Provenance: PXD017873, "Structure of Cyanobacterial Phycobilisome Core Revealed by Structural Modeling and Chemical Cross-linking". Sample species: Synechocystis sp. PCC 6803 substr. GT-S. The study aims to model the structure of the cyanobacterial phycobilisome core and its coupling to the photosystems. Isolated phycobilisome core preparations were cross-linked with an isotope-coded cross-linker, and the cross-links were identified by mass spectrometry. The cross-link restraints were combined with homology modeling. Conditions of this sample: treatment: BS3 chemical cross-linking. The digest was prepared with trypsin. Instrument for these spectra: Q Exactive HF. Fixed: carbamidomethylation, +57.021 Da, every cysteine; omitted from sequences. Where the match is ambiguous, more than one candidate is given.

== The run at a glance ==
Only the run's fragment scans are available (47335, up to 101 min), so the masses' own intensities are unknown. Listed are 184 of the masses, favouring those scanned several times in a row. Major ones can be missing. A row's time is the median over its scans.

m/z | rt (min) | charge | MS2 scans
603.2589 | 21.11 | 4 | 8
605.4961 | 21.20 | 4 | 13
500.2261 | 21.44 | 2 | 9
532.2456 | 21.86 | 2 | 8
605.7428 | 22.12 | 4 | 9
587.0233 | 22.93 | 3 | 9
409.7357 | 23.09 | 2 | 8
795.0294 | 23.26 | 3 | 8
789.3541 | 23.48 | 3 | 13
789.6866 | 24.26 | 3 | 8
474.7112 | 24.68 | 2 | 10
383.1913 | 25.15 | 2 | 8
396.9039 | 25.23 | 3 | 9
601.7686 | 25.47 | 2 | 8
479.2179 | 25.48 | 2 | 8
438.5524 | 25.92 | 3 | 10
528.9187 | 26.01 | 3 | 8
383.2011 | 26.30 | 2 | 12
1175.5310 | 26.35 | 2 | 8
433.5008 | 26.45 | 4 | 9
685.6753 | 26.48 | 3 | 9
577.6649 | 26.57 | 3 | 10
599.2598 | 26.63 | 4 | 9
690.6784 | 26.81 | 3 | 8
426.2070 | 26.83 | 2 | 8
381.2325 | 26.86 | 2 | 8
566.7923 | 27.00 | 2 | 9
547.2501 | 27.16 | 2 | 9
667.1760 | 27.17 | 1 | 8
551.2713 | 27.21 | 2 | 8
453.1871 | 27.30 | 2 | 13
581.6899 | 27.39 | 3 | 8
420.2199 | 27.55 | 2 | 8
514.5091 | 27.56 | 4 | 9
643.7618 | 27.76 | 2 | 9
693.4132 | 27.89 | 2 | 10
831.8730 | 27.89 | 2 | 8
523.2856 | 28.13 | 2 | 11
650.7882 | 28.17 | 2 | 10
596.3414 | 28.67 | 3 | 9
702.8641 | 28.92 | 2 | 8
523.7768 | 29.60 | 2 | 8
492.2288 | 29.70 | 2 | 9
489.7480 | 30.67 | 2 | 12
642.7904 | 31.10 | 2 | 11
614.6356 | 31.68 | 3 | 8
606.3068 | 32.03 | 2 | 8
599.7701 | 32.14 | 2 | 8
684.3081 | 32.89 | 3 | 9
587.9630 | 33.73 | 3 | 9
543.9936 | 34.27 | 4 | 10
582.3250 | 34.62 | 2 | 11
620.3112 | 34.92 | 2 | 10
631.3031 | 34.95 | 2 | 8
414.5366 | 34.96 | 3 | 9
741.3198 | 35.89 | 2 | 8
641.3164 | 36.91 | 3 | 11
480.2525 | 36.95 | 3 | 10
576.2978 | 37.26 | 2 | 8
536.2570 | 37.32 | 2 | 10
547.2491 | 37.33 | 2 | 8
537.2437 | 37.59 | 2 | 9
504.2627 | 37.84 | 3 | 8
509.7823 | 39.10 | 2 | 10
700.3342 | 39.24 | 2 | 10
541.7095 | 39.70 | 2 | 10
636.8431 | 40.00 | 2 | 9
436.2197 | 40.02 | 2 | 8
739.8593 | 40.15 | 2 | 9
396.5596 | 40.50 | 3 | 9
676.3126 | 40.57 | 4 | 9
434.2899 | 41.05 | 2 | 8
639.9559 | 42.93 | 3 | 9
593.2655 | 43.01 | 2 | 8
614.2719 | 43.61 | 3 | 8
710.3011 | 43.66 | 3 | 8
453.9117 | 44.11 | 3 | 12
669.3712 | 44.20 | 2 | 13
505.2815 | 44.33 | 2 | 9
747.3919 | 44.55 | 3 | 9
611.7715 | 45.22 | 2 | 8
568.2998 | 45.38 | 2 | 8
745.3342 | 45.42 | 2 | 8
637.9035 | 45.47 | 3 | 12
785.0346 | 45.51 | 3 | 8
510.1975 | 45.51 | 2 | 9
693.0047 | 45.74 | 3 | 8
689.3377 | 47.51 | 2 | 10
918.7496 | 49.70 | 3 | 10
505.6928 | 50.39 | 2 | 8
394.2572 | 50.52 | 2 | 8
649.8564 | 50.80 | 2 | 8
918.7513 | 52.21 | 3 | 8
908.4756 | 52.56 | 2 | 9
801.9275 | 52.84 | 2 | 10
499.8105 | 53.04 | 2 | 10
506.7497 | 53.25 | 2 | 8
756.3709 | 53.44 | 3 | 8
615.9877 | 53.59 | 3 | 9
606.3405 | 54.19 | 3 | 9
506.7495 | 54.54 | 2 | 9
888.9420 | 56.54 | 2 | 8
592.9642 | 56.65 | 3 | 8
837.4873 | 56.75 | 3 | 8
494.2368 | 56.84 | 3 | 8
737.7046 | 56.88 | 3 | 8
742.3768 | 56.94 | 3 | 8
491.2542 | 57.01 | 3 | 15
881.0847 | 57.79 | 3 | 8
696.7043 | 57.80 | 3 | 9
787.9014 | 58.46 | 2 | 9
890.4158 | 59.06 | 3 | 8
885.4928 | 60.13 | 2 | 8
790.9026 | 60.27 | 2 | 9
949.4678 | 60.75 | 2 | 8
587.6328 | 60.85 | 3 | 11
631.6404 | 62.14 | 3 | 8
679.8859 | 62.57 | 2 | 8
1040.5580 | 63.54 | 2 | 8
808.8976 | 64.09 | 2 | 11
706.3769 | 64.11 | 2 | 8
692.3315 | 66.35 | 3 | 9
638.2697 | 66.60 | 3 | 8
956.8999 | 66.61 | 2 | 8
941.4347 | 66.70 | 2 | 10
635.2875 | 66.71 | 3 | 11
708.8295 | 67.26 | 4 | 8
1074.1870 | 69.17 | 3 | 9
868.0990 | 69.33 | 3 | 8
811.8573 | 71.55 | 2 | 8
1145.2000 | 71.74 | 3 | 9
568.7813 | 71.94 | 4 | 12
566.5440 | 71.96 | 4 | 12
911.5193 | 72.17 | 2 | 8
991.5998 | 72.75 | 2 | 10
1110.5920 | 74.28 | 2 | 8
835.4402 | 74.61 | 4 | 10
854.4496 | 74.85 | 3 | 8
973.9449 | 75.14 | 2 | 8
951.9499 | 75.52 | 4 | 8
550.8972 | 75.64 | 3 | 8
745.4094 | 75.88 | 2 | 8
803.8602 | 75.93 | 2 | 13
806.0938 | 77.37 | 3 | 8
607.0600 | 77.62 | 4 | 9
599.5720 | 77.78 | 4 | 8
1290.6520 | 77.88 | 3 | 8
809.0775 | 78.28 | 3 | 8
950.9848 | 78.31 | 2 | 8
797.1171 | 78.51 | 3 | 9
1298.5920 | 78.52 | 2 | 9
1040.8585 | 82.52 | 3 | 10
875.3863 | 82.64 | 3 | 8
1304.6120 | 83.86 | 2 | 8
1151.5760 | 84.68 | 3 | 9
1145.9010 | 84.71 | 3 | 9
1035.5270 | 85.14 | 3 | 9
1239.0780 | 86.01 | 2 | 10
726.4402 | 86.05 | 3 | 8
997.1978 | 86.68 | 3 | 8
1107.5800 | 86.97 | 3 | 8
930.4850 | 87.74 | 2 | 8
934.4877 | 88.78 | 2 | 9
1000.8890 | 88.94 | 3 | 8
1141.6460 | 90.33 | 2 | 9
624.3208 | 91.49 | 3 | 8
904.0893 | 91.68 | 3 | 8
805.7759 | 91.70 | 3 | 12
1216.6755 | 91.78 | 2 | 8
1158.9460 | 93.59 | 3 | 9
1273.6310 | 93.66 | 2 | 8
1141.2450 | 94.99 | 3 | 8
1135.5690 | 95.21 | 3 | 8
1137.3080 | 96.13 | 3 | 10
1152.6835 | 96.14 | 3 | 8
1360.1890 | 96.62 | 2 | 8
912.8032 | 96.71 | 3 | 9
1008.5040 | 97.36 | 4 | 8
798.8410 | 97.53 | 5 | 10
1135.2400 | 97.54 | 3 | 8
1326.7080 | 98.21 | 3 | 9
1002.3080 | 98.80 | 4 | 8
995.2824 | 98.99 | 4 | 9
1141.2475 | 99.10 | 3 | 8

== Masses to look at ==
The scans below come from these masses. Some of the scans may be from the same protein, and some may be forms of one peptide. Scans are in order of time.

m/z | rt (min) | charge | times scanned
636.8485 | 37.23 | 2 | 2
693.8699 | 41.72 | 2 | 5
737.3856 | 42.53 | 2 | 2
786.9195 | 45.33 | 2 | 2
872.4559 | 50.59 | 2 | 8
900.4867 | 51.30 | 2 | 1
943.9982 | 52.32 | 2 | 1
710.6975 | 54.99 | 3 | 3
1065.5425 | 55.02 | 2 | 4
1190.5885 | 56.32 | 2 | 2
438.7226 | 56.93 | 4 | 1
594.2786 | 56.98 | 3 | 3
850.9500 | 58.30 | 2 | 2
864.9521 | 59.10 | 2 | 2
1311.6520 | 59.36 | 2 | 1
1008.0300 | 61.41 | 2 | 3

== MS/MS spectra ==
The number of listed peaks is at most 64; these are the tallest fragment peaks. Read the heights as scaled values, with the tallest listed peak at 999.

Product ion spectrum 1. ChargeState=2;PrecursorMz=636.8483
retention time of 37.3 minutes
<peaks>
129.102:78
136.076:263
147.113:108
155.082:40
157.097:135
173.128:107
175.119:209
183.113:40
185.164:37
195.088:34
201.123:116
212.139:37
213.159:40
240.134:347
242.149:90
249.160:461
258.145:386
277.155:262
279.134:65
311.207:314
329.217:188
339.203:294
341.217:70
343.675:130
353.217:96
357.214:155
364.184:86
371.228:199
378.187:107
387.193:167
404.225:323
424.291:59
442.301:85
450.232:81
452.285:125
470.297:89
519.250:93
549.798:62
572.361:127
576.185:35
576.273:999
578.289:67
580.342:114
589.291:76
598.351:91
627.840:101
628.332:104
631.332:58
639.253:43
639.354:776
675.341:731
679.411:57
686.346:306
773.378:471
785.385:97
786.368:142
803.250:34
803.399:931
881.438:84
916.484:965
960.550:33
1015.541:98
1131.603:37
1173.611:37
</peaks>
ID: VGTVLQVGDGTAR
Conf.: high
From: ATP synthase subunit alpha (atpA, P27179)
Explained peaks:
  576.273 y6
  916.484 y9
  803.399 y8
  675.341 y7
  258.145 b3
  240.134 b3-H2O
  404.225 y4
  339.203 b4-H2O
  175.119 y1
  371.228 int. GTVL
  329.217 a4
  357.214 b4
  786.368 y8-NH3
  157.097 b2
  452.285 b5-H2O
  201.123 int. TV
  580.342 b6-H2O
  173.128 int. TV-CO
  628.332 parent-NH3²⁺
  627.840 parent-H2O²⁺
  785.385 y8-H2O
  519.250 y5
  598.351 b6
  242.149 int. LQ
  470.297 b5
  442.301 a5
  450.232 y9-NH3²⁺
  129.102 a2
  341.217 int. VLQ
  549.798 y11-H2O²⁺
  679.411 b7-H2O
  213.159 int. VL
  183.113 int. TV-H2O
  1173.611 y12
  185.164 int. VL-CO

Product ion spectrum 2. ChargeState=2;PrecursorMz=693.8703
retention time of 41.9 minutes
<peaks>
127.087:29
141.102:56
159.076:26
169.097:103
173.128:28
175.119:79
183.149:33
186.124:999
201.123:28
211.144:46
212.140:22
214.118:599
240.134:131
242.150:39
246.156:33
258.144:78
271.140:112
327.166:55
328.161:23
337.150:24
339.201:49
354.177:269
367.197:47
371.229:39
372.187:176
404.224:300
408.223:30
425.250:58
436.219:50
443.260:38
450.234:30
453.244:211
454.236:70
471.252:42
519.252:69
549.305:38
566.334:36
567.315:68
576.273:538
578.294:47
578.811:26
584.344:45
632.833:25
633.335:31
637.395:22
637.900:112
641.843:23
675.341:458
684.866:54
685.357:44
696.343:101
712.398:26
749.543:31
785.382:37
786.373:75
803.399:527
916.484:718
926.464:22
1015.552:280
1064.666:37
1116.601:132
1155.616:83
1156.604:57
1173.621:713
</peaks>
Relative to scan 1, the neutral mass is about 114.04 Da heavier. Shared peaks include scan 1's y1, y4, y5, y6, y7, y8, y9 and y12. Moved by the same mass: scan 1's b2 to 271.140 (b3 here), b3 to 372.187 (b4 here), b4 to 471.252 (b5 here), b5 to 584.344 (b6 here), b6 to 712.398 (b7 here).
ID: NVGTVLQVGDGTAR
Conf.: high
From: ATP synthase subunit alpha (atpA, P27179)
Explained peaks:
  186.124 a2
  916.484 y9
  1173.621 y12
  214.118 b2
  576.273 y6
  803.399 y8
  675.341 y7
  404.224 y4
  1015.552 y10
  354.177 b4-H2O
  453.244 b5-H2O
  372.187 b4
  1116.601 y11
  240.134 int. VGT-H2O
  271.140 b3
  1155.616 y12-H2O
  175.119 y1
  258.144 int. VGT
  786.373 y8-NH3
  519.252 y5
  567.315 b6-NH3
  1156.604 y12-NH3
  684.866 parent-H2O²⁺
  584.344 b6
  685.357 parent-NH3²⁺
  471.252 b5
  242.150 int. LQ
  371.229 int. GTVL
  443.260 a5
  785.382 y8-H2O
  566.334 b6-H2O
  246.156 y2
  450.234 y9-NH3²⁺
  173.128 int. TV-CO
  201.123 int. TV
  712.398 b7
  159.076 int. GT

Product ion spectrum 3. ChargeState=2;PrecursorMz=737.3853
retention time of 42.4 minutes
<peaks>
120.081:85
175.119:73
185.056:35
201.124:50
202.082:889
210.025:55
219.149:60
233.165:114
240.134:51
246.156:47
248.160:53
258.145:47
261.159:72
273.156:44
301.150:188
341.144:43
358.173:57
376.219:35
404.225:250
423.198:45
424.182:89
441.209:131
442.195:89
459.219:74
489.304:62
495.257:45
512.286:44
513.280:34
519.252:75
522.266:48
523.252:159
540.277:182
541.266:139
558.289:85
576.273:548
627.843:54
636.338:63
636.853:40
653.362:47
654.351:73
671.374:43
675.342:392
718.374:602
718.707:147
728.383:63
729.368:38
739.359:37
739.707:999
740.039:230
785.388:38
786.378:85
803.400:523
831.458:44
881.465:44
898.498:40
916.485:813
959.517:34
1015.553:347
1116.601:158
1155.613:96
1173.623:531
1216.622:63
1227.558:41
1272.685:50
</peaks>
Against scan 2, this peptide measures about 87.03 Da heavier. Recurring here: that scan's y5, y6, y7, y8, y9, y10, y11 and y12. Shifted by that mass: scan 2's b2 to 301.150 (b3 here), b3 to 358.173 (b4 here), b4 to 459.219 (b5 here), b5 to 558.289 (b6 here), b6 to 671.374 (b7 here).
ID: SNVGTVLQVGDGTAR
Conf.: high
From: ATP synthase subunit alpha (atpA, P27179)
Explained peaks:
  202.082 b2
  916.485 y9
  576.273 y6
  1173.623 y12
  803.400 y8
  675.342 y7
  1015.553 y10
  404.225 y4
  301.150 b3
  540.277 b6-H2O
  1116.601 y11
  541.266 b6-NH3
  441.209 b5-H2O
  1155.613 y12-H2O
  442.195 b5-NH3
  786.378 y8-NH3
  558.289 b6
  519.252 y5
  459.219 b5
  654.351 b7-NH3
  175.119 y1
  728.383 parent-H2O²⁺
  358.173 b4
  627.843 y13-H2O²⁺
  240.134 int. VGT-H2O
  201.124 int. TV
  1272.685 y13
  653.362 b7-H2O
  246.156 y2
  258.145 int. VGT
  881.465 b9-NH3
  273.156 a3
  341.144 b4-NH3
  671.374 b7
  636.853 y13²⁺
  898.498 b9
  785.388 y8-H2O
  185.056 b2-NH3

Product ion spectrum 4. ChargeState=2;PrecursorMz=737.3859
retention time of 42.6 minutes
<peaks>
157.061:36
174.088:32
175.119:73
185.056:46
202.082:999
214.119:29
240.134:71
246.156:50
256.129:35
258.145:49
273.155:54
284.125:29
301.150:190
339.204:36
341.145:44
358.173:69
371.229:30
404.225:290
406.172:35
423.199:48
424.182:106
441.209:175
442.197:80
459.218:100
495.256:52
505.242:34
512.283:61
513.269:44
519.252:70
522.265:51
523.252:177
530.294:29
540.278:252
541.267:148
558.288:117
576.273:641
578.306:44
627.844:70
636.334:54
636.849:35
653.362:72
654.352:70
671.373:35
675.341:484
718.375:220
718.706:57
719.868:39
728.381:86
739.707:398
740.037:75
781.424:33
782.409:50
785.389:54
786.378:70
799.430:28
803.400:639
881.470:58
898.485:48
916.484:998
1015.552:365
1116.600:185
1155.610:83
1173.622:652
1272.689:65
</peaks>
Same precursor as scan 3 and at about the same time. Recurring here: that scan's y7, y8, y9, y10, y11, y12, y13 and y13²⁺.
ID: SNVGTVLQVGDGTAR
Conf.: high
From: ATP synthase subunit alpha (atpA, P27179)
Explained peaks:
  202.082 b2
  916.484 y9
  1173.622 y12
  576.273 y6
  803.400 y8
  675.341 y7
  1015.552 y10
  404.225 y4
  540.278 b6-H2O
  301.150 b3
  1116.600 y11
  441.209 b5-H2O
  541.267 b6-NH3
  558.288 b6
  459.218 b5
  728.381 parent-H2O²⁺
  1155.610 y12-H2O
  442.197 b5-NH3
  175.119 y1
  653.362 b7-H2O
  240.134 int. VGT-H2O
  627.844 y13-H2O²⁺
  654.352 b7-NH3
  519.252 y5
  786.378 y8-NH3
  358.173 b4
  1272.689 y13
  881.470 b9-NH3
  785.389 y8-H2O
  273.155 a3
  246.156 y2
  782.409 b8-NH3
  258.145 int. VGT
  185.056 b2-NH3
  341.145 b4-NH3
  578.306 y12-H2O²⁺
  671.373 b7
  636.849 y13²⁺
  781.424 b8-H2O
  174.088 a2
  371.229 int. GTVL
  530.294 a6
  284.125 b3-NH3
  214.119 int. NV
  799.430 b8

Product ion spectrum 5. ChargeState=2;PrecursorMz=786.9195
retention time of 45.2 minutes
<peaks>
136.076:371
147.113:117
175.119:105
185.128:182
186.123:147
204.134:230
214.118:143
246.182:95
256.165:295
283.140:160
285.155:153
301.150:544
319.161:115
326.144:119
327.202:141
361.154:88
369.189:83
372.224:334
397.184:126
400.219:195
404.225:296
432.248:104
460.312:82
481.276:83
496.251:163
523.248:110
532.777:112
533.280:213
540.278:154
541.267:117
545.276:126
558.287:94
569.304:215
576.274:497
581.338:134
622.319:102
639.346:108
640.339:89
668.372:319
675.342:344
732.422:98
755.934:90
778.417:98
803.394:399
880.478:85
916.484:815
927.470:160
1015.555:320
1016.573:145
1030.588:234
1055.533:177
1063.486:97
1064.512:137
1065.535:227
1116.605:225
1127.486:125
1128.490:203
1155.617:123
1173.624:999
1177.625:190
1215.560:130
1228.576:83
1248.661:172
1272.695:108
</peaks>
Against scan 4, the neutral mass is about 99.07 Da heavier. Recurring here: that scan's y6, y7, y8, y9, y10, y11, y12 and y13. Moved by the same mass: scan 4's b2 to 301.150 (b3 here), b3 to 400.219 (b4 here), b5 to 558.287 (b6 here).
ID: VSNVGTVLQVGDGTAR
Conf.: high
From: ATP synthase subunit alpha (atpA, P27179)
Explained peaks:
  1173.624 y12
  916.484 y9
  301.150 b3
  576.274 y6
  803.394 y8
  675.342 y7
  372.224 a4
  1015.555 y10
  404.225 y4
  1116.605 y11
  400.219 b4
  283.140 b3-H2O
  540.278 b6-H2O
  285.155 int. QVG
  186.123 int. NV-CO
  214.118 int. NV
  1155.617 y12-H2O
  541.267 b6-NH3
  639.346 b7-H2O
  1272.695 y13
  175.119 y1
  558.287 b6

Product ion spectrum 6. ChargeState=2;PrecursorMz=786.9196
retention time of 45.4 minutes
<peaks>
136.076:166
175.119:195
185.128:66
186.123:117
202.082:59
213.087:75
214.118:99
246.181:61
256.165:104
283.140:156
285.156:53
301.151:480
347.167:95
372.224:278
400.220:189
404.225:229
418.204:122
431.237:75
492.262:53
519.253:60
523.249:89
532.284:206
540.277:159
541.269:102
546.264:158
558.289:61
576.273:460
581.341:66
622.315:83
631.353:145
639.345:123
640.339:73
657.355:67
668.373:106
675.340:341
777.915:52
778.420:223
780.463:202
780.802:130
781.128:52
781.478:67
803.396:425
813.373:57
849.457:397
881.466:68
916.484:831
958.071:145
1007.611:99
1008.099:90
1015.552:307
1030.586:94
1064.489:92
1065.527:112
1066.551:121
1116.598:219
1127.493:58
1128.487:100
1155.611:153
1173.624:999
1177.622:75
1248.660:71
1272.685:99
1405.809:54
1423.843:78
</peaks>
The same precursor as scan 5 and at about the same time. Shared peaks include that scan's y6, y7, y8, y9, y10, y11, y12 and y13.
ID: VSNVGTVLQVGDGTAR
Conf.: high
From: ATP synthase subunit alpha (atpA, P27179)
Explained peaks:
  1173.624 y12
  916.484 y9
  301.151 b3
  576.273 y6
  803.396 y8
  675.340 y7
  1015.552 y10
  372.224 a4
  404.225 y4
  1116.598 y11
  175.119 y1
  400.220 b4
  540.277 b6-H2O
  283.140 b3-H2O
  1155.611 y12-H2O
  639.345 b7-H2O
  186.123 int. NV-CO
  1272.685 y13
  214.118 int. NV
  881.466 b9-NH3
  657.355 b7
  558.289 b6
  519.253 y5
  202.082 int. SN
  285.156 int. QVG
  777.915 parent-H2O²⁺

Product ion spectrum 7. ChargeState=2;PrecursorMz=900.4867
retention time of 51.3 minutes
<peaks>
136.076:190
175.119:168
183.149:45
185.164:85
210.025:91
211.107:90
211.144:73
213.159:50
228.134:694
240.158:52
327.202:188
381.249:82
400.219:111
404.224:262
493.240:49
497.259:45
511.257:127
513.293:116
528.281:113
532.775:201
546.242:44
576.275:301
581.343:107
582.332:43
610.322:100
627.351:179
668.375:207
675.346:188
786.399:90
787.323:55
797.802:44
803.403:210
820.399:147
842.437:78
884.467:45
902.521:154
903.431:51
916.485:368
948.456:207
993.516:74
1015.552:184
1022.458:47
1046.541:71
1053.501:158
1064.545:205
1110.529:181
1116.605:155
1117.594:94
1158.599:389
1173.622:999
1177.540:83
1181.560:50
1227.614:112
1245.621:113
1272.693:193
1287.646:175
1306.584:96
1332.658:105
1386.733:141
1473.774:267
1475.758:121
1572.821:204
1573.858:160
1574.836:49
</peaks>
Against scan 6, this peptide measures about 227.13 Da heavier. Shared peaks include scan 6's y6, y7, y8, y9, y10, y11, y12 and y13. Shifted by that mass: scan 6's b3 to 528.281 (b5 here), b4 to 627.351 (b6 here).
ID: VQVSNVGTVLQVGDGTAR
Conf.: high
From: ATP synthase subunit alpha (atpA, P27179)
Explained peaks:
  1173.622 y12
  228.134 b2
  916.485 y9
  576.275 y6
  1473.774 y15
  404.224 y4
  803.403 y8
  1572.821 y16
  1272.693 y13
  327.202 b3
  675.346 y7
  1015.552 y10
  627.351 b6
  175.119 y1
  1116.605 y11
  1386.733 y14
  511.257 b5-NH3
  528.281 b5
  400.219 int. VSNV
  610.322 b6-NH3
  211.107 b2-NH3
  185.164 int. VL-CO
  842.437 y17-NH3²⁺
  213.159 int. VL

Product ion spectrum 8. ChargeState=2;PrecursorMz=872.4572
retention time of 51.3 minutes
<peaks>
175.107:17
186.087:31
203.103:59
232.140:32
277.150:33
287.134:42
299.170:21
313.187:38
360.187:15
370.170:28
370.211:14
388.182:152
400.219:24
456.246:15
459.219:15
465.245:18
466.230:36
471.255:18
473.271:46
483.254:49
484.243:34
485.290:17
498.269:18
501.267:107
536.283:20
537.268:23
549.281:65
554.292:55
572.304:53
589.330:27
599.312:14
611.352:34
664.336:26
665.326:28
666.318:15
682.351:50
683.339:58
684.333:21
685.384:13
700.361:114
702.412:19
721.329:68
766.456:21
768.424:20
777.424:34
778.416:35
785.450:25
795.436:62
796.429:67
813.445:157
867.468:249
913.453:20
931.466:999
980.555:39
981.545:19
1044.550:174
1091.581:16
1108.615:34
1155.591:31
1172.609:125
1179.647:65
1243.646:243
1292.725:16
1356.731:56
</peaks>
ID: TTGQIAQIPIGDAM(ox)VGR
Conf.: high
From: ATP synthase subunit alpha (atpA, P27179)
Explained peaks:
  931.466 y9
  867.468 y9-CH4SO
  1243.646 y12
  1044.550 y10
  813.445 b8
  388.182 b4
  1172.609 y11
  700.361 b7
  501.267 b5
  721.329 y7
  1179.647 y12-CH4SO
  549.281 y5
  795.436 b8-H2O
  203.103 b2
  683.339 b7-NH3
  1356.731 y13
  554.292 b6-H2O
  572.304 b6
  682.351 b7-H2O
  483.254 b5-H2O
  473.271 a5
  287.134 int. TGQ
  980.555 y10-CH4SO
  313.187 int. QIA
  484.243 b5-NH3
  1108.615 y11-CH4SO
  232.140 y2
  186.087 int. GQ
  1155.591 y11-NH3
  370.170 b4-H2O
  785.450 a8
  400.219 int. TGQI
  299.170 int. GQI
  913.453 y9-H2O
  175.107 a2
  1292.725 y13-CH4SO
  360.187 a4
  370.211 int. GQIA

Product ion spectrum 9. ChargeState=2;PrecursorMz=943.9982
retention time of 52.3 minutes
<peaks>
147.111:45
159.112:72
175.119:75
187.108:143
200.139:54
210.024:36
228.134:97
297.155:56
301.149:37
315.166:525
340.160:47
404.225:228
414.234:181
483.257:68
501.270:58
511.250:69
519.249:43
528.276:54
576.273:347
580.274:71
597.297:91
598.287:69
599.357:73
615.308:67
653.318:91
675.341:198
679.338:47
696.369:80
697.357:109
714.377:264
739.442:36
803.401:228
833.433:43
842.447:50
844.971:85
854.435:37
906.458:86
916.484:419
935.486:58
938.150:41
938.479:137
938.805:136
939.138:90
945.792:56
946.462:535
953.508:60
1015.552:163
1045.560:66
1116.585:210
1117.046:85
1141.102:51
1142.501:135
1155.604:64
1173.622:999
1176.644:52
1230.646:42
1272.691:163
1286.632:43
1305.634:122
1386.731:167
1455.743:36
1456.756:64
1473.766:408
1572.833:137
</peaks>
Relative to scan 7, the neutral mass is about 87.02 Da heavier. Recurring here: scan 7's y8, y9, y10, y12, y13, y14, y15 and y16. Shifted by that mass: scan 7's b2 to 315.166 (b3 here), b3 to 414.234 (b4 here), b5 to 615.308 (b6 here), b6 to 714.377 (b7 here).
ID: SVQVSNVGTVLQVGDGTAR
Conf.: high
From: ATP synthase subunit alpha (atpA, P27179)
Explained peaks:
  1173.622 y12
  315.166 b3
  916.484 y9
  1473.766 y15
  576.273 y6
  714.377 b7
  404.225 y4
  803.401 y8
  675.341 y7
  414.234 b4
  1386.731 y14
  1015.552 y10
  1272.691 y13
  187.108 b2
  1572.833 y16
  697.357 b7-NH3
  228.134 int. VQ
  597.297 b6-H2O
  696.369 b7-H2O
  175.119 y1
  159.112 a2
  598.287 b6-NH3
  483.257 b5-H2O
  615.308 b6
  1155.604 y12-H2O
  953.508 b10-H2O
  501.270 b5
  935.486 parent-NH3²⁺
  297.155 b3-H2O
  200.139 int. VQ-CO
  519.249 y5
  854.435 b9-H2O
  301.149 int. VSN
  1455.743 y15-H2O

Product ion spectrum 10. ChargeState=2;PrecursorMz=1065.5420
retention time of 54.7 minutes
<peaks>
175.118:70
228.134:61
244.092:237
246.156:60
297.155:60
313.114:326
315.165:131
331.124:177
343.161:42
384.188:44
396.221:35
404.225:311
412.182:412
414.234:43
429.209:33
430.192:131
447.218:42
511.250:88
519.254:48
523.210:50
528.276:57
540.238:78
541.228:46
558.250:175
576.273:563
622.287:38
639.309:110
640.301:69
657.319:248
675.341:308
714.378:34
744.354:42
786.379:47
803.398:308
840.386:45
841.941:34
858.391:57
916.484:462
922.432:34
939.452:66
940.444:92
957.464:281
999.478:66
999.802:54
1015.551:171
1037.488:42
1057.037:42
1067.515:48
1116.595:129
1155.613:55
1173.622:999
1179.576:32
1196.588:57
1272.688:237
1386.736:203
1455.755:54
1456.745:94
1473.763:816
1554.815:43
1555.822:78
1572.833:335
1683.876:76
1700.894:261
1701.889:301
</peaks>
Relative to scan 9, the neutral mass is about 243.09 Da heavier. Recurring here: that scan's y8, y9, y10, y12, y13, y14, y15 and y16. Shifted by that mass: scan 9's b2 to 430.192 (b4 here), b3 to 558.250 (b5 here), b4 to 657.319 (b6 here), b5 to 744.354 (b7 here), b6 to 858.391 (b8 here).
ID: DQSVQVSNVGTVLQVGDGTAR
Conf.: high
From: ATP synthase subunit alpha (atpA, P27179)
Explained peaks:
  1173.622 y12
  1473.763 y15
  576.273 y6
  916.484 y9
  412.182 b4-H2O
  1572.833 y16
  313.114 b3-H2O
  404.225 y4
  803.398 y8
  675.341 y7
  1701.889 y17 13C
  957.464 b9
  1700.894 y17
  657.319 b6
  1272.688 y13
  244.092 b2
  1386.736 y14
  331.124 b3
  558.250 b5
  1015.551 y10
  315.165 int. QSV
  430.192 b4
  1116.595 y11
  639.309 b6-H2O
  1456.745 y15-NH3
  940.444 b9-NH3
  1555.822 b15 13C
  540.238 b5-H2O
  1683.876 y17-NH3
  175.118 y1
  939.452 b9-H2O
  228.134 int. VQ
  297.155 int. QSV-H2O
  246.156 y2
  1196.588 b12-H2O
  858.391 b8
  1155.613 y12-H2O
  1455.755 b14
  519.254 y5
  786.379 y8-NH3
  541.228 b5-NH3
  840.386 b8-H2O
  414.234 int. SVQV
  1554.815 b15
  744.354 b7
  1057.037 parent-NH3²⁺
  841.941 y17-H2O²⁺
  429.209 int. QVSN

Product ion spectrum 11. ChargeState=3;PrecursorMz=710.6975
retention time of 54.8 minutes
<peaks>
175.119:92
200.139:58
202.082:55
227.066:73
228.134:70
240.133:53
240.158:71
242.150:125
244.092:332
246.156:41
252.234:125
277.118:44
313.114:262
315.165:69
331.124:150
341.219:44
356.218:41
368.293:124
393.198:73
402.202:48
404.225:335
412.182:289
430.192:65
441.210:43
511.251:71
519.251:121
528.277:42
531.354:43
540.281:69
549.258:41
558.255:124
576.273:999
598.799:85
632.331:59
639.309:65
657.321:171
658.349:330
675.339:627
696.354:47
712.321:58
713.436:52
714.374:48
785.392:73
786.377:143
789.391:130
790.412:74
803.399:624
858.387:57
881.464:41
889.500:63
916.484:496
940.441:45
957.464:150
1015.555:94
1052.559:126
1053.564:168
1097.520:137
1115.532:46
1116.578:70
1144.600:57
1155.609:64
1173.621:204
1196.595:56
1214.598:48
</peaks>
The same neutral mass as scan 10, at another charge and at about the same time. Shared peaks include that scan's y4, y5, y6, y7, y8, y9, y10 and y12.
ID: DQSVQVSNVGTVLQVGDGTAR
Conf.: high
From: ATP synthase subunit alpha (atpA, P27179)
Explained peaks:
  576.273 y6
  675.339 y7
  803.399 y8
  916.484 y9
  404.225 y4
  244.092 b2
  412.182 b4-H2O
  313.114 b3-H2O
  1173.621 y12
  657.321 b6
  331.124 b3
  957.464 b9
  786.377 y8-NH3
  1097.520 b11-H2O
  242.150 int. LQ
  558.255 b5
  519.251 y5
  1015.555 y10
  175.119 y1
  785.392 y8-H2O
  227.066 b2-NH3
  393.198 y8-H2O²⁺
  228.134 int. VQ
  315.165 int. QSV
  639.309 b6-H2O
  430.192 b4
  1155.609 y12-H2O
  200.139 int. VQ-CO
  858.387 b8
  1196.595 b12-H2O
  202.082 int. SN
  402.202 y8²⁺
  1214.598 b12
  1115.532 b11
  940.441 b9-NH3
  341.219 int. VLQ
  246.156 y2

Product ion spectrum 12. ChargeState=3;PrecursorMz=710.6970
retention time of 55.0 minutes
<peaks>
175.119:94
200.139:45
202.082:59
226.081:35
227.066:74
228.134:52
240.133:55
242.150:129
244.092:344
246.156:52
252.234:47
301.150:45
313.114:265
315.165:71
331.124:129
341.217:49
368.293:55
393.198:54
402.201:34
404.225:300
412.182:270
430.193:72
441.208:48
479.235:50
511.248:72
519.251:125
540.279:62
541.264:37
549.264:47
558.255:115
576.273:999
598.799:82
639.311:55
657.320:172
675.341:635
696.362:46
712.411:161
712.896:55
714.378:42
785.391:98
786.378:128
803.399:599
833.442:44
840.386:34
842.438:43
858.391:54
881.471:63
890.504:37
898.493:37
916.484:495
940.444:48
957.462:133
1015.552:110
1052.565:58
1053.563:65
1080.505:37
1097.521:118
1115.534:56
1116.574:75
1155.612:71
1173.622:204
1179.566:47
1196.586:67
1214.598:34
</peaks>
Same neutral mass as scan 10, at another charge and at about the same time. Recurring here: that scan's y4, y5, y6, y7, y8, y9, y10 and y12.
ID: DQSVQVSNVGTVLQVGDGTAR
Conf.: high
From: ATP synthase subunit alpha (atpA, P27179)
Explained peaks:
  576.273 y6
  675.341 y7
  803.399 y8
  916.484 y9
  244.092 b2
  404.225 y4
  412.182 b4-H2O
  313.114 b3-H2O
  1173.622 y12
  657.320 b6
  957.462 b9
  242.150 int. LQ
  331.124 b3
  786.378 y8-NH3
  519.251 y5
  1097.521 b11-H2O
  558.255 b5
  1015.552 y10
  785.391 y8-H2O
  175.119 y1
  227.066 b2-NH3
  430.193 b4
  315.165 int. QSV
  1155.612 y12-H2O
  1196.586 b12-H2O
  202.082 int. SN
  1115.534 b11
  639.311 b6-H2O
  393.198 y8-H2O²⁺
  858.391 b8
  228.134 int. VQ
  246.156 y2
  341.217 int. VLQ
  940.444 b9-NH3
  301.150 int. VSN
  200.139 int. VQ-CO
  842.438 y17-NH3²⁺
  226.081 b2-H2O
  1214.598 b12
  402.201 y8²⁺
  840.386 b8-H2O

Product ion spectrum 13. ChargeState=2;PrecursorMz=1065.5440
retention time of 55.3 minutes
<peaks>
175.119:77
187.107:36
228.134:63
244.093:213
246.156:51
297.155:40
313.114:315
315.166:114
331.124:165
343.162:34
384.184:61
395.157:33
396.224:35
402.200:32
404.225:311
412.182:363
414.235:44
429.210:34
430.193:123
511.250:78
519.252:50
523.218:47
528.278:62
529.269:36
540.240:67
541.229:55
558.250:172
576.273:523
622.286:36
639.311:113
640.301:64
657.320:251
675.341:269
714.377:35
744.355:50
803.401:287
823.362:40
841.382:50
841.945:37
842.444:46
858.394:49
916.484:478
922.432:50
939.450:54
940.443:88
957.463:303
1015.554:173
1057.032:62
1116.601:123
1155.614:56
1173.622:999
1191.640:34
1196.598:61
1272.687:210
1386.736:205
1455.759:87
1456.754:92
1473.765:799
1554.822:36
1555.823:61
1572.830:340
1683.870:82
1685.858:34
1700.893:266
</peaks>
The same neutral mass as scan 11, at another charge. Recurring here: that scan's y4, y5, y6, y7, y8, y9, y10 and y12.
ID: DQSVQVSNVGTVLQVGDGTAR
Conf.: high
From: ATP synthase subunit alpha (atpA, P27179)
Explained peaks:
  1173.622 y12
  1473.765 y15
  576.273 y6
  916.484 y9
  412.182 b4-H2O
  1572.830 y16
  313.114 b3-H2O
  404.225 y4
  957.463 b9
  803.401 y8
  675.341 y7
  1700.893 y17
  657.320 b6
  244.093 b2
  1272.687 y13
  1386.736 y14
  1015.554 y10
  558.250 b5
  331.124 b3
  430.193 b4
  1116.601 y11
  315.166 int. QSV
  639.311 b6-H2O
  940.443 b9-NH3
  1683.870 y17-NH3
  175.119 y1
  540.240 b5-H2O
  228.134 int. VQ
  1057.032 parent-NH3²⁺
  1196.598 b12-H2O
  1555.823 b15 13C
  1155.614 y12-H2O
  541.229 b5-NH3
  939.450 b9-H2O
  246.156 y2
  519.252 y5
  744.355 b7
  858.394 b8
  842.444 y17-NH3²⁺
  414.235 int. SVQV
  297.155 int. QSV-H2O
  841.945 y17-H2O²⁺
  187.107 int. SV
  1554.822 b15
  429.210 int. QVSN
  402.200 a4

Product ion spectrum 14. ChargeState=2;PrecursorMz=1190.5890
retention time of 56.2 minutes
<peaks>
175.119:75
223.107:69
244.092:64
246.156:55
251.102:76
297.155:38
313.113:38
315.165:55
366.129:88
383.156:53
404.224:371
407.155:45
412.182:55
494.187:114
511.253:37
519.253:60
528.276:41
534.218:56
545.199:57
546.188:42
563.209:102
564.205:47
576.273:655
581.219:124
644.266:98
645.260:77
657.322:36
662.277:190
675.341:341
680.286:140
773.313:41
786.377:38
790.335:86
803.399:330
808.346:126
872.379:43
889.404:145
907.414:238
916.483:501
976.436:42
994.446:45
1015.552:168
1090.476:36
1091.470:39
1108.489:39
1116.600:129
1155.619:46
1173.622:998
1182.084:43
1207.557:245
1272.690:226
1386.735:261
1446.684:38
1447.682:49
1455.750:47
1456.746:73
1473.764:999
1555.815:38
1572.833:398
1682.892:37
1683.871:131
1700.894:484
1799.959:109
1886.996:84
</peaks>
Against scan 13, the neutral mass is about 250.09 Da heavier. Recurring here: that scan's y10, y11, y12, y13, y14, y15, y16 and y17. Moved by the same mass: scan 13's b2 to 494.187 (b4 here), b3 to 581.219 (b5 here), b4 to 680.286 (b6 here), b5 to 808.346 (b7 here), b6 to 907.414 (b8 here).
ID: SYDQSVQVSNVGTVLQVGDGTAR
Conf.: high
From: ATP synthase subunit alpha (atpA, P27179)
Explained peaks:
  1473.764 y15
  1173.622 y12
  576.273 y6
  916.483 y9
  1700.894 y17
  1572.833 y16
  404.224 y4
  675.341 y7
  803.399 y8
  1386.735 y14
  1207.557 b11
  907.414 b8
  1272.690 y13
  662.277 b6-H2O
  1015.552 y10
  889.404 b8-H2O
  680.286 b6
  1683.871 y17-NH3
  1116.600 y11
  808.346 b7
  581.219 b5
  494.187 b4
  1799.959 y18
  563.209 b5-H2O
  366.129 b3
  790.335 b7-H2O
  1886.996 y19
  251.102 b2
  175.119 y1
  1456.746 y15-NH3
  223.107 a2
  244.092 int. DQ
  519.253 y5
  246.156 y2
  315.165 int. QSV
  1447.682 b14-H2O 13C
  1455.750 y15-H2O
  1155.619 y12-H2O
  994.446 b9
  407.155 int. YDQ
  1182.084 parent-NH3²⁺
  976.436 b9-H2O
  1091.470 b10-NH3
  1108.489 b10
  1446.684 b14-H2O
  786.377 y8-NH3
  1555.815 y16-NH3
  297.155 int. QSV-H2O
  1682.892 y17-H2O
  1090.476 b10-H2O

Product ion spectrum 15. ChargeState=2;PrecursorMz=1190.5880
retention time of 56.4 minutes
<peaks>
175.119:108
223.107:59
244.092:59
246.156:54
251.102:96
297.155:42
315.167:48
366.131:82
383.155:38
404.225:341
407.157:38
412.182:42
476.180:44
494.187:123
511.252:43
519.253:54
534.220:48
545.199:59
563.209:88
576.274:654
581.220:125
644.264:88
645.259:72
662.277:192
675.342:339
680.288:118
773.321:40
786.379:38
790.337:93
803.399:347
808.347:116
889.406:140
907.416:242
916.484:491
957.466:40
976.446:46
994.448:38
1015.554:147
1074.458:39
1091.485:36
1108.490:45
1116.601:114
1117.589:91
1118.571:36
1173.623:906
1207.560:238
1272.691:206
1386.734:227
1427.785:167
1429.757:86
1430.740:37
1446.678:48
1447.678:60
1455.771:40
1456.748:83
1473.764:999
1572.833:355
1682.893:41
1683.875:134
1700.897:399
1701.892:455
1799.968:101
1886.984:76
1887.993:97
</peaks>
The same precursor as scan 14 and at about the same time. Recurring here: scan 14's y12, y13, y14, y15, y16, y17, y18 and y19.
ID: SYDQSVQVSNVGTVLQVGDGTAR
Conf.: high
From: ATP synthase subunit alpha (atpA, P27179)
Explained peaks:
  1473.764 y15
  1173.623 y12
  576.274 y6
  916.484 y9
  1701.892 y17 13C
  1700.897 y17
  1572.833 y16
  803.399 y8
  404.225 y4
  675.342 y7
  907.416 b8
  1207.560 b11
  1386.734 y14
  1272.691 y13
  662.277 b6-H2O
  1015.554 y10
  889.406 b8-H2O
  1683.875 y17-NH3
  581.220 b5
  494.187 b4
  680.288 b6
  808.347 b7
  1116.601 y11
  175.119 y1
  1799.968 y18
  1887.993 y19 13C
  251.102 b2
  790.337 b7-H2O
  563.209 b5-H2O
  1456.748 y15-NH3
  366.131 b3
  1886.984 y19
  1447.678 b14-NH3
  244.092 int. DQ
  223.107 a2
  246.156 y2
  519.253 y5
  315.167 int. QSV
  1446.678 b14-H2O
  976.446 b9-H2O
  1108.490 b10
  476.180 b4-H2O
  297.155 int. QSV-H2O
  1682.893 y17-H2O
  407.157 int. YDQ
  786.379 y8-NH3
  994.448 b9

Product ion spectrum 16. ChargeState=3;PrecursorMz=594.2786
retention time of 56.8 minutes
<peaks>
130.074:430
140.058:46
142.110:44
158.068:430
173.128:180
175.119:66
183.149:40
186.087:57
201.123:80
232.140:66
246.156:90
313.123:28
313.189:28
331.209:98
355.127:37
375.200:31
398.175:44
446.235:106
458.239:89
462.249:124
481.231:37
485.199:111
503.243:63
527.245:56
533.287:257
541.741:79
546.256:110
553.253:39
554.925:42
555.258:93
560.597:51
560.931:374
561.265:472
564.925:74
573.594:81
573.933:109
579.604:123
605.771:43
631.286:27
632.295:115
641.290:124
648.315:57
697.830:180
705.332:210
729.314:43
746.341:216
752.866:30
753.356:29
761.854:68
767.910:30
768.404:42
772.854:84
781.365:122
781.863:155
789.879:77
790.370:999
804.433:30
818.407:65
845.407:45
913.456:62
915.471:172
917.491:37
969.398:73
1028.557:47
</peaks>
ID: no reliable match

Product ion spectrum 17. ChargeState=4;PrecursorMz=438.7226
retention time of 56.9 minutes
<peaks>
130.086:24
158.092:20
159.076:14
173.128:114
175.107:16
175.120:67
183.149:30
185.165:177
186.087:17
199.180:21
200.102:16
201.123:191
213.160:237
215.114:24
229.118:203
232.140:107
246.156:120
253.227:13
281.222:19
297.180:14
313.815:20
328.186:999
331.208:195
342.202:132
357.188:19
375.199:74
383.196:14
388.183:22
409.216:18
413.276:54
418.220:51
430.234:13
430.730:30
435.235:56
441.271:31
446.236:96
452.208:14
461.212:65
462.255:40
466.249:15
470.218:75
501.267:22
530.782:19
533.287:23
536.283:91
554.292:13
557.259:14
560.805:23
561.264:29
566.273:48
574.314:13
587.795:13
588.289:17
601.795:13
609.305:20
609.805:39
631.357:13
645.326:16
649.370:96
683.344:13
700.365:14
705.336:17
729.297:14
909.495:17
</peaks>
Compared with scan 8, this peptide measures about 7.96 Da heavier. Recurring here: scan 8's b4, b5, b7 and y2. Moved by the same mass: scan 8's y7 to 729.297.
ID: TTGQIAQIPIGDAMVGR with an aluminium ion in place of three protons (+23.958 Da); the site is not settled
Conf.: fairly high
From: ATP synthase subunit alpha (atpA, P27179)
Explained peaks:
  331.208 y3
  232.140 y2
  470.218 y9²⁺
  175.120 y1
  461.212 y9-H2O²⁺
  462.255 y4
  215.114 y2-NH3
  533.287 y5
  501.267 b5
  388.183 b4
  158.092 y1-NH3
  175.107 a2
  729.297 y7
  700.365 b7
  683.344 b7-NH3
  554.292 b6-H2O

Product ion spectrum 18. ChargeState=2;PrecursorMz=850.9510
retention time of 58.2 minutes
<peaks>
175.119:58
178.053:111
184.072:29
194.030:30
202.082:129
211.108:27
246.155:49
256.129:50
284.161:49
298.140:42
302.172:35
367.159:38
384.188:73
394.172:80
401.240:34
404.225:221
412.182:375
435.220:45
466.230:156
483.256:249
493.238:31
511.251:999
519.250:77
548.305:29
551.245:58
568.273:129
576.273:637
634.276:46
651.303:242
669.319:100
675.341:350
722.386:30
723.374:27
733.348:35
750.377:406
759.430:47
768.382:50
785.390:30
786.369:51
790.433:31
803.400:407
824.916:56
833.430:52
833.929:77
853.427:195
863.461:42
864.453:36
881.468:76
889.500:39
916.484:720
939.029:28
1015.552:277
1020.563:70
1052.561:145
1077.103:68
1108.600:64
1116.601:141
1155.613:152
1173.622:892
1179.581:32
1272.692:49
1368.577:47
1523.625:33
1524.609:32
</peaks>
Compared with scan 7, this peptide measures about 99.07 Da lighter. Shared peaks include scan 7's y6, y7, y8, y9, y10, y11, y12 and y13.
ID: QVSNVGTVLQVGDGTAR
Conf.: high
From: ATP synthase subunit alpha (atpA, P27179)
Explained peaks:
  511.251 b5-NH3
  1173.622 y12
  916.484 y9
  576.273 y6
  803.400 y8
  412.182 b4-NH3
  675.341 y7
  1015.552 y10
  404.225 y4
  1155.613 y12-H2O
  1116.601 y11
  202.082 int. SN
  568.273 b6-NH3
  669.319 b7-NH3
  519.250 y5
  881.468 b9-NH3
  1108.600 b11-NH3
  175.119 y1
  786.369 y8-NH3
  768.382 b8-NH3
  246.155 y2
  1272.692 y13
  298.140 b3-NH3
  785.390 y8-H2O
  184.072 int. SN-H2O
  211.108 b2-NH3

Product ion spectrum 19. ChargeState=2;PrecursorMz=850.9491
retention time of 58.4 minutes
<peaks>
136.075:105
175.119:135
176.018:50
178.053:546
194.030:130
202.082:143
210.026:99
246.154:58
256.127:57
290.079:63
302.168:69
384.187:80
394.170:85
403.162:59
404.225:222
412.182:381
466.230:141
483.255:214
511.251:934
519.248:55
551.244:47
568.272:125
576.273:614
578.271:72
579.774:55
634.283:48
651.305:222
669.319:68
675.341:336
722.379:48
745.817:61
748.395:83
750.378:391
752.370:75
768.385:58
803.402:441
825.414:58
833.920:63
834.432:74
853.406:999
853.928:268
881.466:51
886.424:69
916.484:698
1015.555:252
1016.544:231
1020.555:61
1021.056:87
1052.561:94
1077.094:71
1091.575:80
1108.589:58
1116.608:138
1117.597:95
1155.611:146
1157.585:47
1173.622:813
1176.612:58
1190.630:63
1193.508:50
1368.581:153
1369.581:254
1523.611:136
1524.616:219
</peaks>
Same precursor as scan 18 and at about the same time. Shared peaks include scan 18's y5, y6, y7, y8, y9, y10, y11 and y12.
ID: QVSNVGTVLQVGDGTAR
Conf.: high
From: ATP synthase subunit alpha (atpA, P27179)
Explained peaks:
  511.251 b5-NH3
  1173.622 y12
  916.484 y9
  576.273 y6
  803.402 y8
  412.182 b4-NH3
  675.341 y7
  1015.555 y10
  404.225 y4
  1155.611 y12-H2O
  202.082 int. SN
  1116.608 y11
  175.119 y1
  568.272 b6-NH3
  669.319 b7-NH3
  1108.589 b11-NH3
  246.154 y2
  768.385 b8-NH3
  519.248 y5
  881.466 b9-NH3

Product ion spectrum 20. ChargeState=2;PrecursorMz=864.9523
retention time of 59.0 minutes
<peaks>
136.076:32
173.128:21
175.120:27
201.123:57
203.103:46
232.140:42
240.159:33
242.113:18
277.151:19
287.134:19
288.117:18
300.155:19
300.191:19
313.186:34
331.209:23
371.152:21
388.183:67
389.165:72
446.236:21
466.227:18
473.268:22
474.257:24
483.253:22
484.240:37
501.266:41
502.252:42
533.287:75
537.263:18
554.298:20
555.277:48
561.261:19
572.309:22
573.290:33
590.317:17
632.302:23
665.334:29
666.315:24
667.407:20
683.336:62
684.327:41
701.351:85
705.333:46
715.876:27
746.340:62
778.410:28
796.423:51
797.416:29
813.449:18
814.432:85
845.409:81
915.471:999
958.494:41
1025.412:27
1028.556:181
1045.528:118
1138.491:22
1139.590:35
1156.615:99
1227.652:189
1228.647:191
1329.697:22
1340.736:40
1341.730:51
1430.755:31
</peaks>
Compared with scan 17, this peptide measures about 22.97 Da lighter. Shared peaks include scan 17's y1, y2, y3 and y5.
ID: TTGQ(deam)IAQIPIGDAMVGR
Conf.: fairly high
From: ATP synthase subunit alpha (atpA, P27179)
Explained peaks:
  915.471 y9
  1228.647 y12 13C
  1227.652 y12
  1028.556 y10
  1156.615 y11
  701.351 b7
  814.432 b8
  533.287 y5
  389.165 b4
  683.336 b7-H2O
  796.423 b8-H2O
  1341.730 y13 13C
  555.277 b6-H2O
  203.103 b2
  705.333 y7
  232.140 y2
  502.252 b5
  1340.736 y13
  484.240 b5-H2O
  1139.590 y11-NH3
  313.186 int. IAQ
  573.290 b6
  175.120 y1
  474.257 a5
  331.209 y3
  371.152 b4-H2O
  300.155 int. GQ(deam)I
  288.117 int. TGQ(deam)
  242.113 b3-H2O

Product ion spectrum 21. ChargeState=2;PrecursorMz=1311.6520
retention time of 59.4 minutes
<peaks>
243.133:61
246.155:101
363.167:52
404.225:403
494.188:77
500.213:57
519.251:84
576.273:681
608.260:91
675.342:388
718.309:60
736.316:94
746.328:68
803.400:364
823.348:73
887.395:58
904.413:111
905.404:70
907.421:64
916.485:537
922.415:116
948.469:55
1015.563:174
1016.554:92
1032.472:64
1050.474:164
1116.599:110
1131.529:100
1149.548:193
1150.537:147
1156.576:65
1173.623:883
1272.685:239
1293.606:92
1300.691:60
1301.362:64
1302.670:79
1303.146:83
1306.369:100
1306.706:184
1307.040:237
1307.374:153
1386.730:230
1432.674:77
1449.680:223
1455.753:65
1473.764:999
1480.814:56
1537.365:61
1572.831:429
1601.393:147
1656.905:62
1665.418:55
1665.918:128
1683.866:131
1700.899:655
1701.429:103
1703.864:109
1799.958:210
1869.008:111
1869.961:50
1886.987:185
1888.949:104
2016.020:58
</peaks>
Against scan 14, the neutral mass is about 242.13 Da heavier. Recurring here: scan 14's y12, y13, y14, y15, y16, y17, y18 and y19. Moved by the same mass: that scan's b3 to 608.260 (b5 here), b4 to 736.316 (b6 here), b5 to 823.348 (b7 here), b6 to 922.415 (b8 here), b7 to 1050.474 (b9 here).
ID: IESYDQSVQVSNVGTVLQVGDGTAR
Conf.: high
From: ATP synthase subunit alpha (atpA, P27179)
Explained peaks:
  1473.764 y15
  1173.623 y12
  576.273 y6
  1700.899 y17
  916.485 y9
  1572.831 y16
  404.225 y4
  675.342 y7
  803.400 y8
  1272.685 y13
  1386.730 y14
  1449.680 b13
  1799.958 y18
  1149.548 b10
  1886.987 y19
  1015.563 y10
  1050.474 b9
  1683.866 y17-NH3
  922.415 b8
  904.413 b8-H2O
  1116.599 y11
  246.155 y2
  1131.529 b10-H2O
  736.316 b6
  608.260 b5
  519.251 y5
  1303.146 parent-NH3²⁺
  494.188 int. SYDQ
  1432.674 b13-NH3
  823.348 b7
  1455.753 y15-H2O
  1032.472 b9-H2O
  243.133 b2
  718.309 b6-H2O
  1869.961 y19-NH3

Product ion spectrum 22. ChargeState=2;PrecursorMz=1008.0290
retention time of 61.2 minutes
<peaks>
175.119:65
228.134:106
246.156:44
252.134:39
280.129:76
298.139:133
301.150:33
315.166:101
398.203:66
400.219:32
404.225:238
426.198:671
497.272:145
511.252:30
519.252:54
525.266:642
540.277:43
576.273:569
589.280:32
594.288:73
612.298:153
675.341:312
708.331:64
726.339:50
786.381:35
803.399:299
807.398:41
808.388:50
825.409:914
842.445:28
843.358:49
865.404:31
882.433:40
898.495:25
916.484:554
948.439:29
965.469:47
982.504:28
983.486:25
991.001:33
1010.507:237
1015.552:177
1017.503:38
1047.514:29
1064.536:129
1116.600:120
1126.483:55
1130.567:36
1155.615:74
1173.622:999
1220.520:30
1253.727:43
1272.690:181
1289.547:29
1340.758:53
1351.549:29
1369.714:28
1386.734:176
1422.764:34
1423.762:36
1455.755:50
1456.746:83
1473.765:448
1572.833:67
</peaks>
Against scan 12, this peptide measures about 115.03 Da lighter. Shared peaks include that scan's y4, y5, y6, y7, y8, y9, y10 and y12. Shifted by that mass: that scan's b4 to 315.166 (b3 here).
ID: QSVQVSNVGTVLQVGDGTAR
Conf.: high
From: ATP synthase subunit alpha (atpA, P27179)
Explained peaks:
  1173.622 y12
  825.409 b8-NH3
  426.198 b4-NH3
  525.266 b5-NH3
  576.273 y6
  916.484 y9
  1473.765 y15
  675.341 y7
  803.399 y8
  404.225 y4
  1272.690 y13
  1015.552 y10
  1386.734 y14
  612.298 b6-NH3
  298.139 b3-NH3
  1116.600 y11
  228.134 int. VQ
  315.166 b3
  1456.746 y15-NH3
  1155.615 y12-H2O
  1572.833 y16
  175.119 y1
  519.252 y5
  1455.755 y15-H2O
  726.339 b7-NH3
  246.156 y2
  882.433 b9-NH3
  1423.762 b14-NH3 13C
  786.381 y8-NH3
  1422.764 b14-NH3
  301.150 int. VSN
  400.219 int. VSNV
  1369.714 y14-NH3
  983.486 b10-NH3

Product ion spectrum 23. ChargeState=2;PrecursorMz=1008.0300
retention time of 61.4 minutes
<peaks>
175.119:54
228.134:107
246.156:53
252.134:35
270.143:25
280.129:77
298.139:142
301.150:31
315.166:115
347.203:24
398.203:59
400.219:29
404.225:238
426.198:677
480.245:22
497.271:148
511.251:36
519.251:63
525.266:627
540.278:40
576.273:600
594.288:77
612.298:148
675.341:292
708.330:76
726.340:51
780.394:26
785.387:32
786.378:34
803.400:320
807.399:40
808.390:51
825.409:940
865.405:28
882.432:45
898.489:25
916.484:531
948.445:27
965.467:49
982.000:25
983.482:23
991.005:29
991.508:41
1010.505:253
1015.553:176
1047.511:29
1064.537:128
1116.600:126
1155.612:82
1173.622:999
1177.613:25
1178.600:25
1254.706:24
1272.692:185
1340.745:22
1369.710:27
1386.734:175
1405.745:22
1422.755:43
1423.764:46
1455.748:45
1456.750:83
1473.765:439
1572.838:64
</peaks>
Same precursor as scan 22 and at about the same time. The peaks in common include scan 22's y9, y10, y11, y12, y13, y14, y15 and y16.
ID: QSVQVSNVGTVLQVGDGTAR
Conf.: high
From: ATP synthase subunit alpha (atpA, P27179)
Explained peaks:
  1173.622 y12
  825.409 b8-NH3
  426.198 b4-NH3
  525.266 b5-NH3
  576.273 y6
  916.484 y9
  1473.765 y15
  803.400 y8
  675.341 y7
  404.225 y4
  1272.692 y13
  1015.553 y10
  1386.734 y14
  612.298 b6-NH3
  298.139 b3-NH3
  1116.600 y11
  315.166 b3
  228.134 int. VQ
  1456.750 y15-NH3
  1155.612 y12-H2O
  1572.838 y16
  519.251 y5
  175.119 y1
  246.156 y2
  726.340 b7-NH3
  1423.764 b14-NH3 13C
  882.432 b9-NH3
  1455.748 y15-H2O
  1422.755 b14-NH3
  786.378 y8-NH3
  785.387 y8-H2O
  301.150 int. VSN
  400.219 int. VSNV
  1369.710 y14-NH3
  347.203 y3
  983.482 b10-NH3

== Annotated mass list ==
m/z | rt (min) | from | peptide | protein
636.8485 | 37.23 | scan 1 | VGTVLQVGDGTAR | atpA
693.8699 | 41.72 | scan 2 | NVGTVLQVGDGTAR | atpA
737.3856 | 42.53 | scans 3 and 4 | SNVGTVLQVGDGTAR | atpA
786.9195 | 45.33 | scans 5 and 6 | VSNVGTVLQVGDGTAR | atpA
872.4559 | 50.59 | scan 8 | TTGQIAQIPIGDAM(ox)VGR | atpA
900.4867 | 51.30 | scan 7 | VQVSNVGTVLQVGDGTAR | atpA
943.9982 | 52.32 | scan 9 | SVQVSNVGTVLQVGDGTAR | atpA
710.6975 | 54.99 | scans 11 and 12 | DQSVQVSNVGTVLQVGDGTAR | atpA
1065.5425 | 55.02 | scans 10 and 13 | DQSVQVSNVGTVLQVGDGTAR | atpA
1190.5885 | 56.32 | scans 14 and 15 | SYDQSVQVSNVGTVLQVGDGTAR | atpA
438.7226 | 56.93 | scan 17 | TTGQIAQIPIGDAMVGR with an aluminium ion in place of three protons (+23.958 Da) (unlocalised) | atpA
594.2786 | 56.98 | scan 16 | unknown | -
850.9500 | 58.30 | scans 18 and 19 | QVSNVGTVLQVGDGTAR | atpA
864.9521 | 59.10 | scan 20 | TTGQ(deam)IAQIPIGDAMVGR | atpA
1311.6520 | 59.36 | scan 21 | IESYDQSVQVSNVGTVLQVGDGTAR | atpA
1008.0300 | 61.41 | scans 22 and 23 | QSVQVSNVGTVLQVGDGTAR | atpA

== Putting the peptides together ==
- Scans 1, 2, 3, 4, 5, 6, 7, 8, 9, 10, 11, 12, 13, 14, 15, 17, 18, 19, 20, 21, 22 and 23: 12 peptides of ATP synthase subunit alpha (atpA, P27179). These scans cover residues 17-41 and 91-107 of its 503 residues.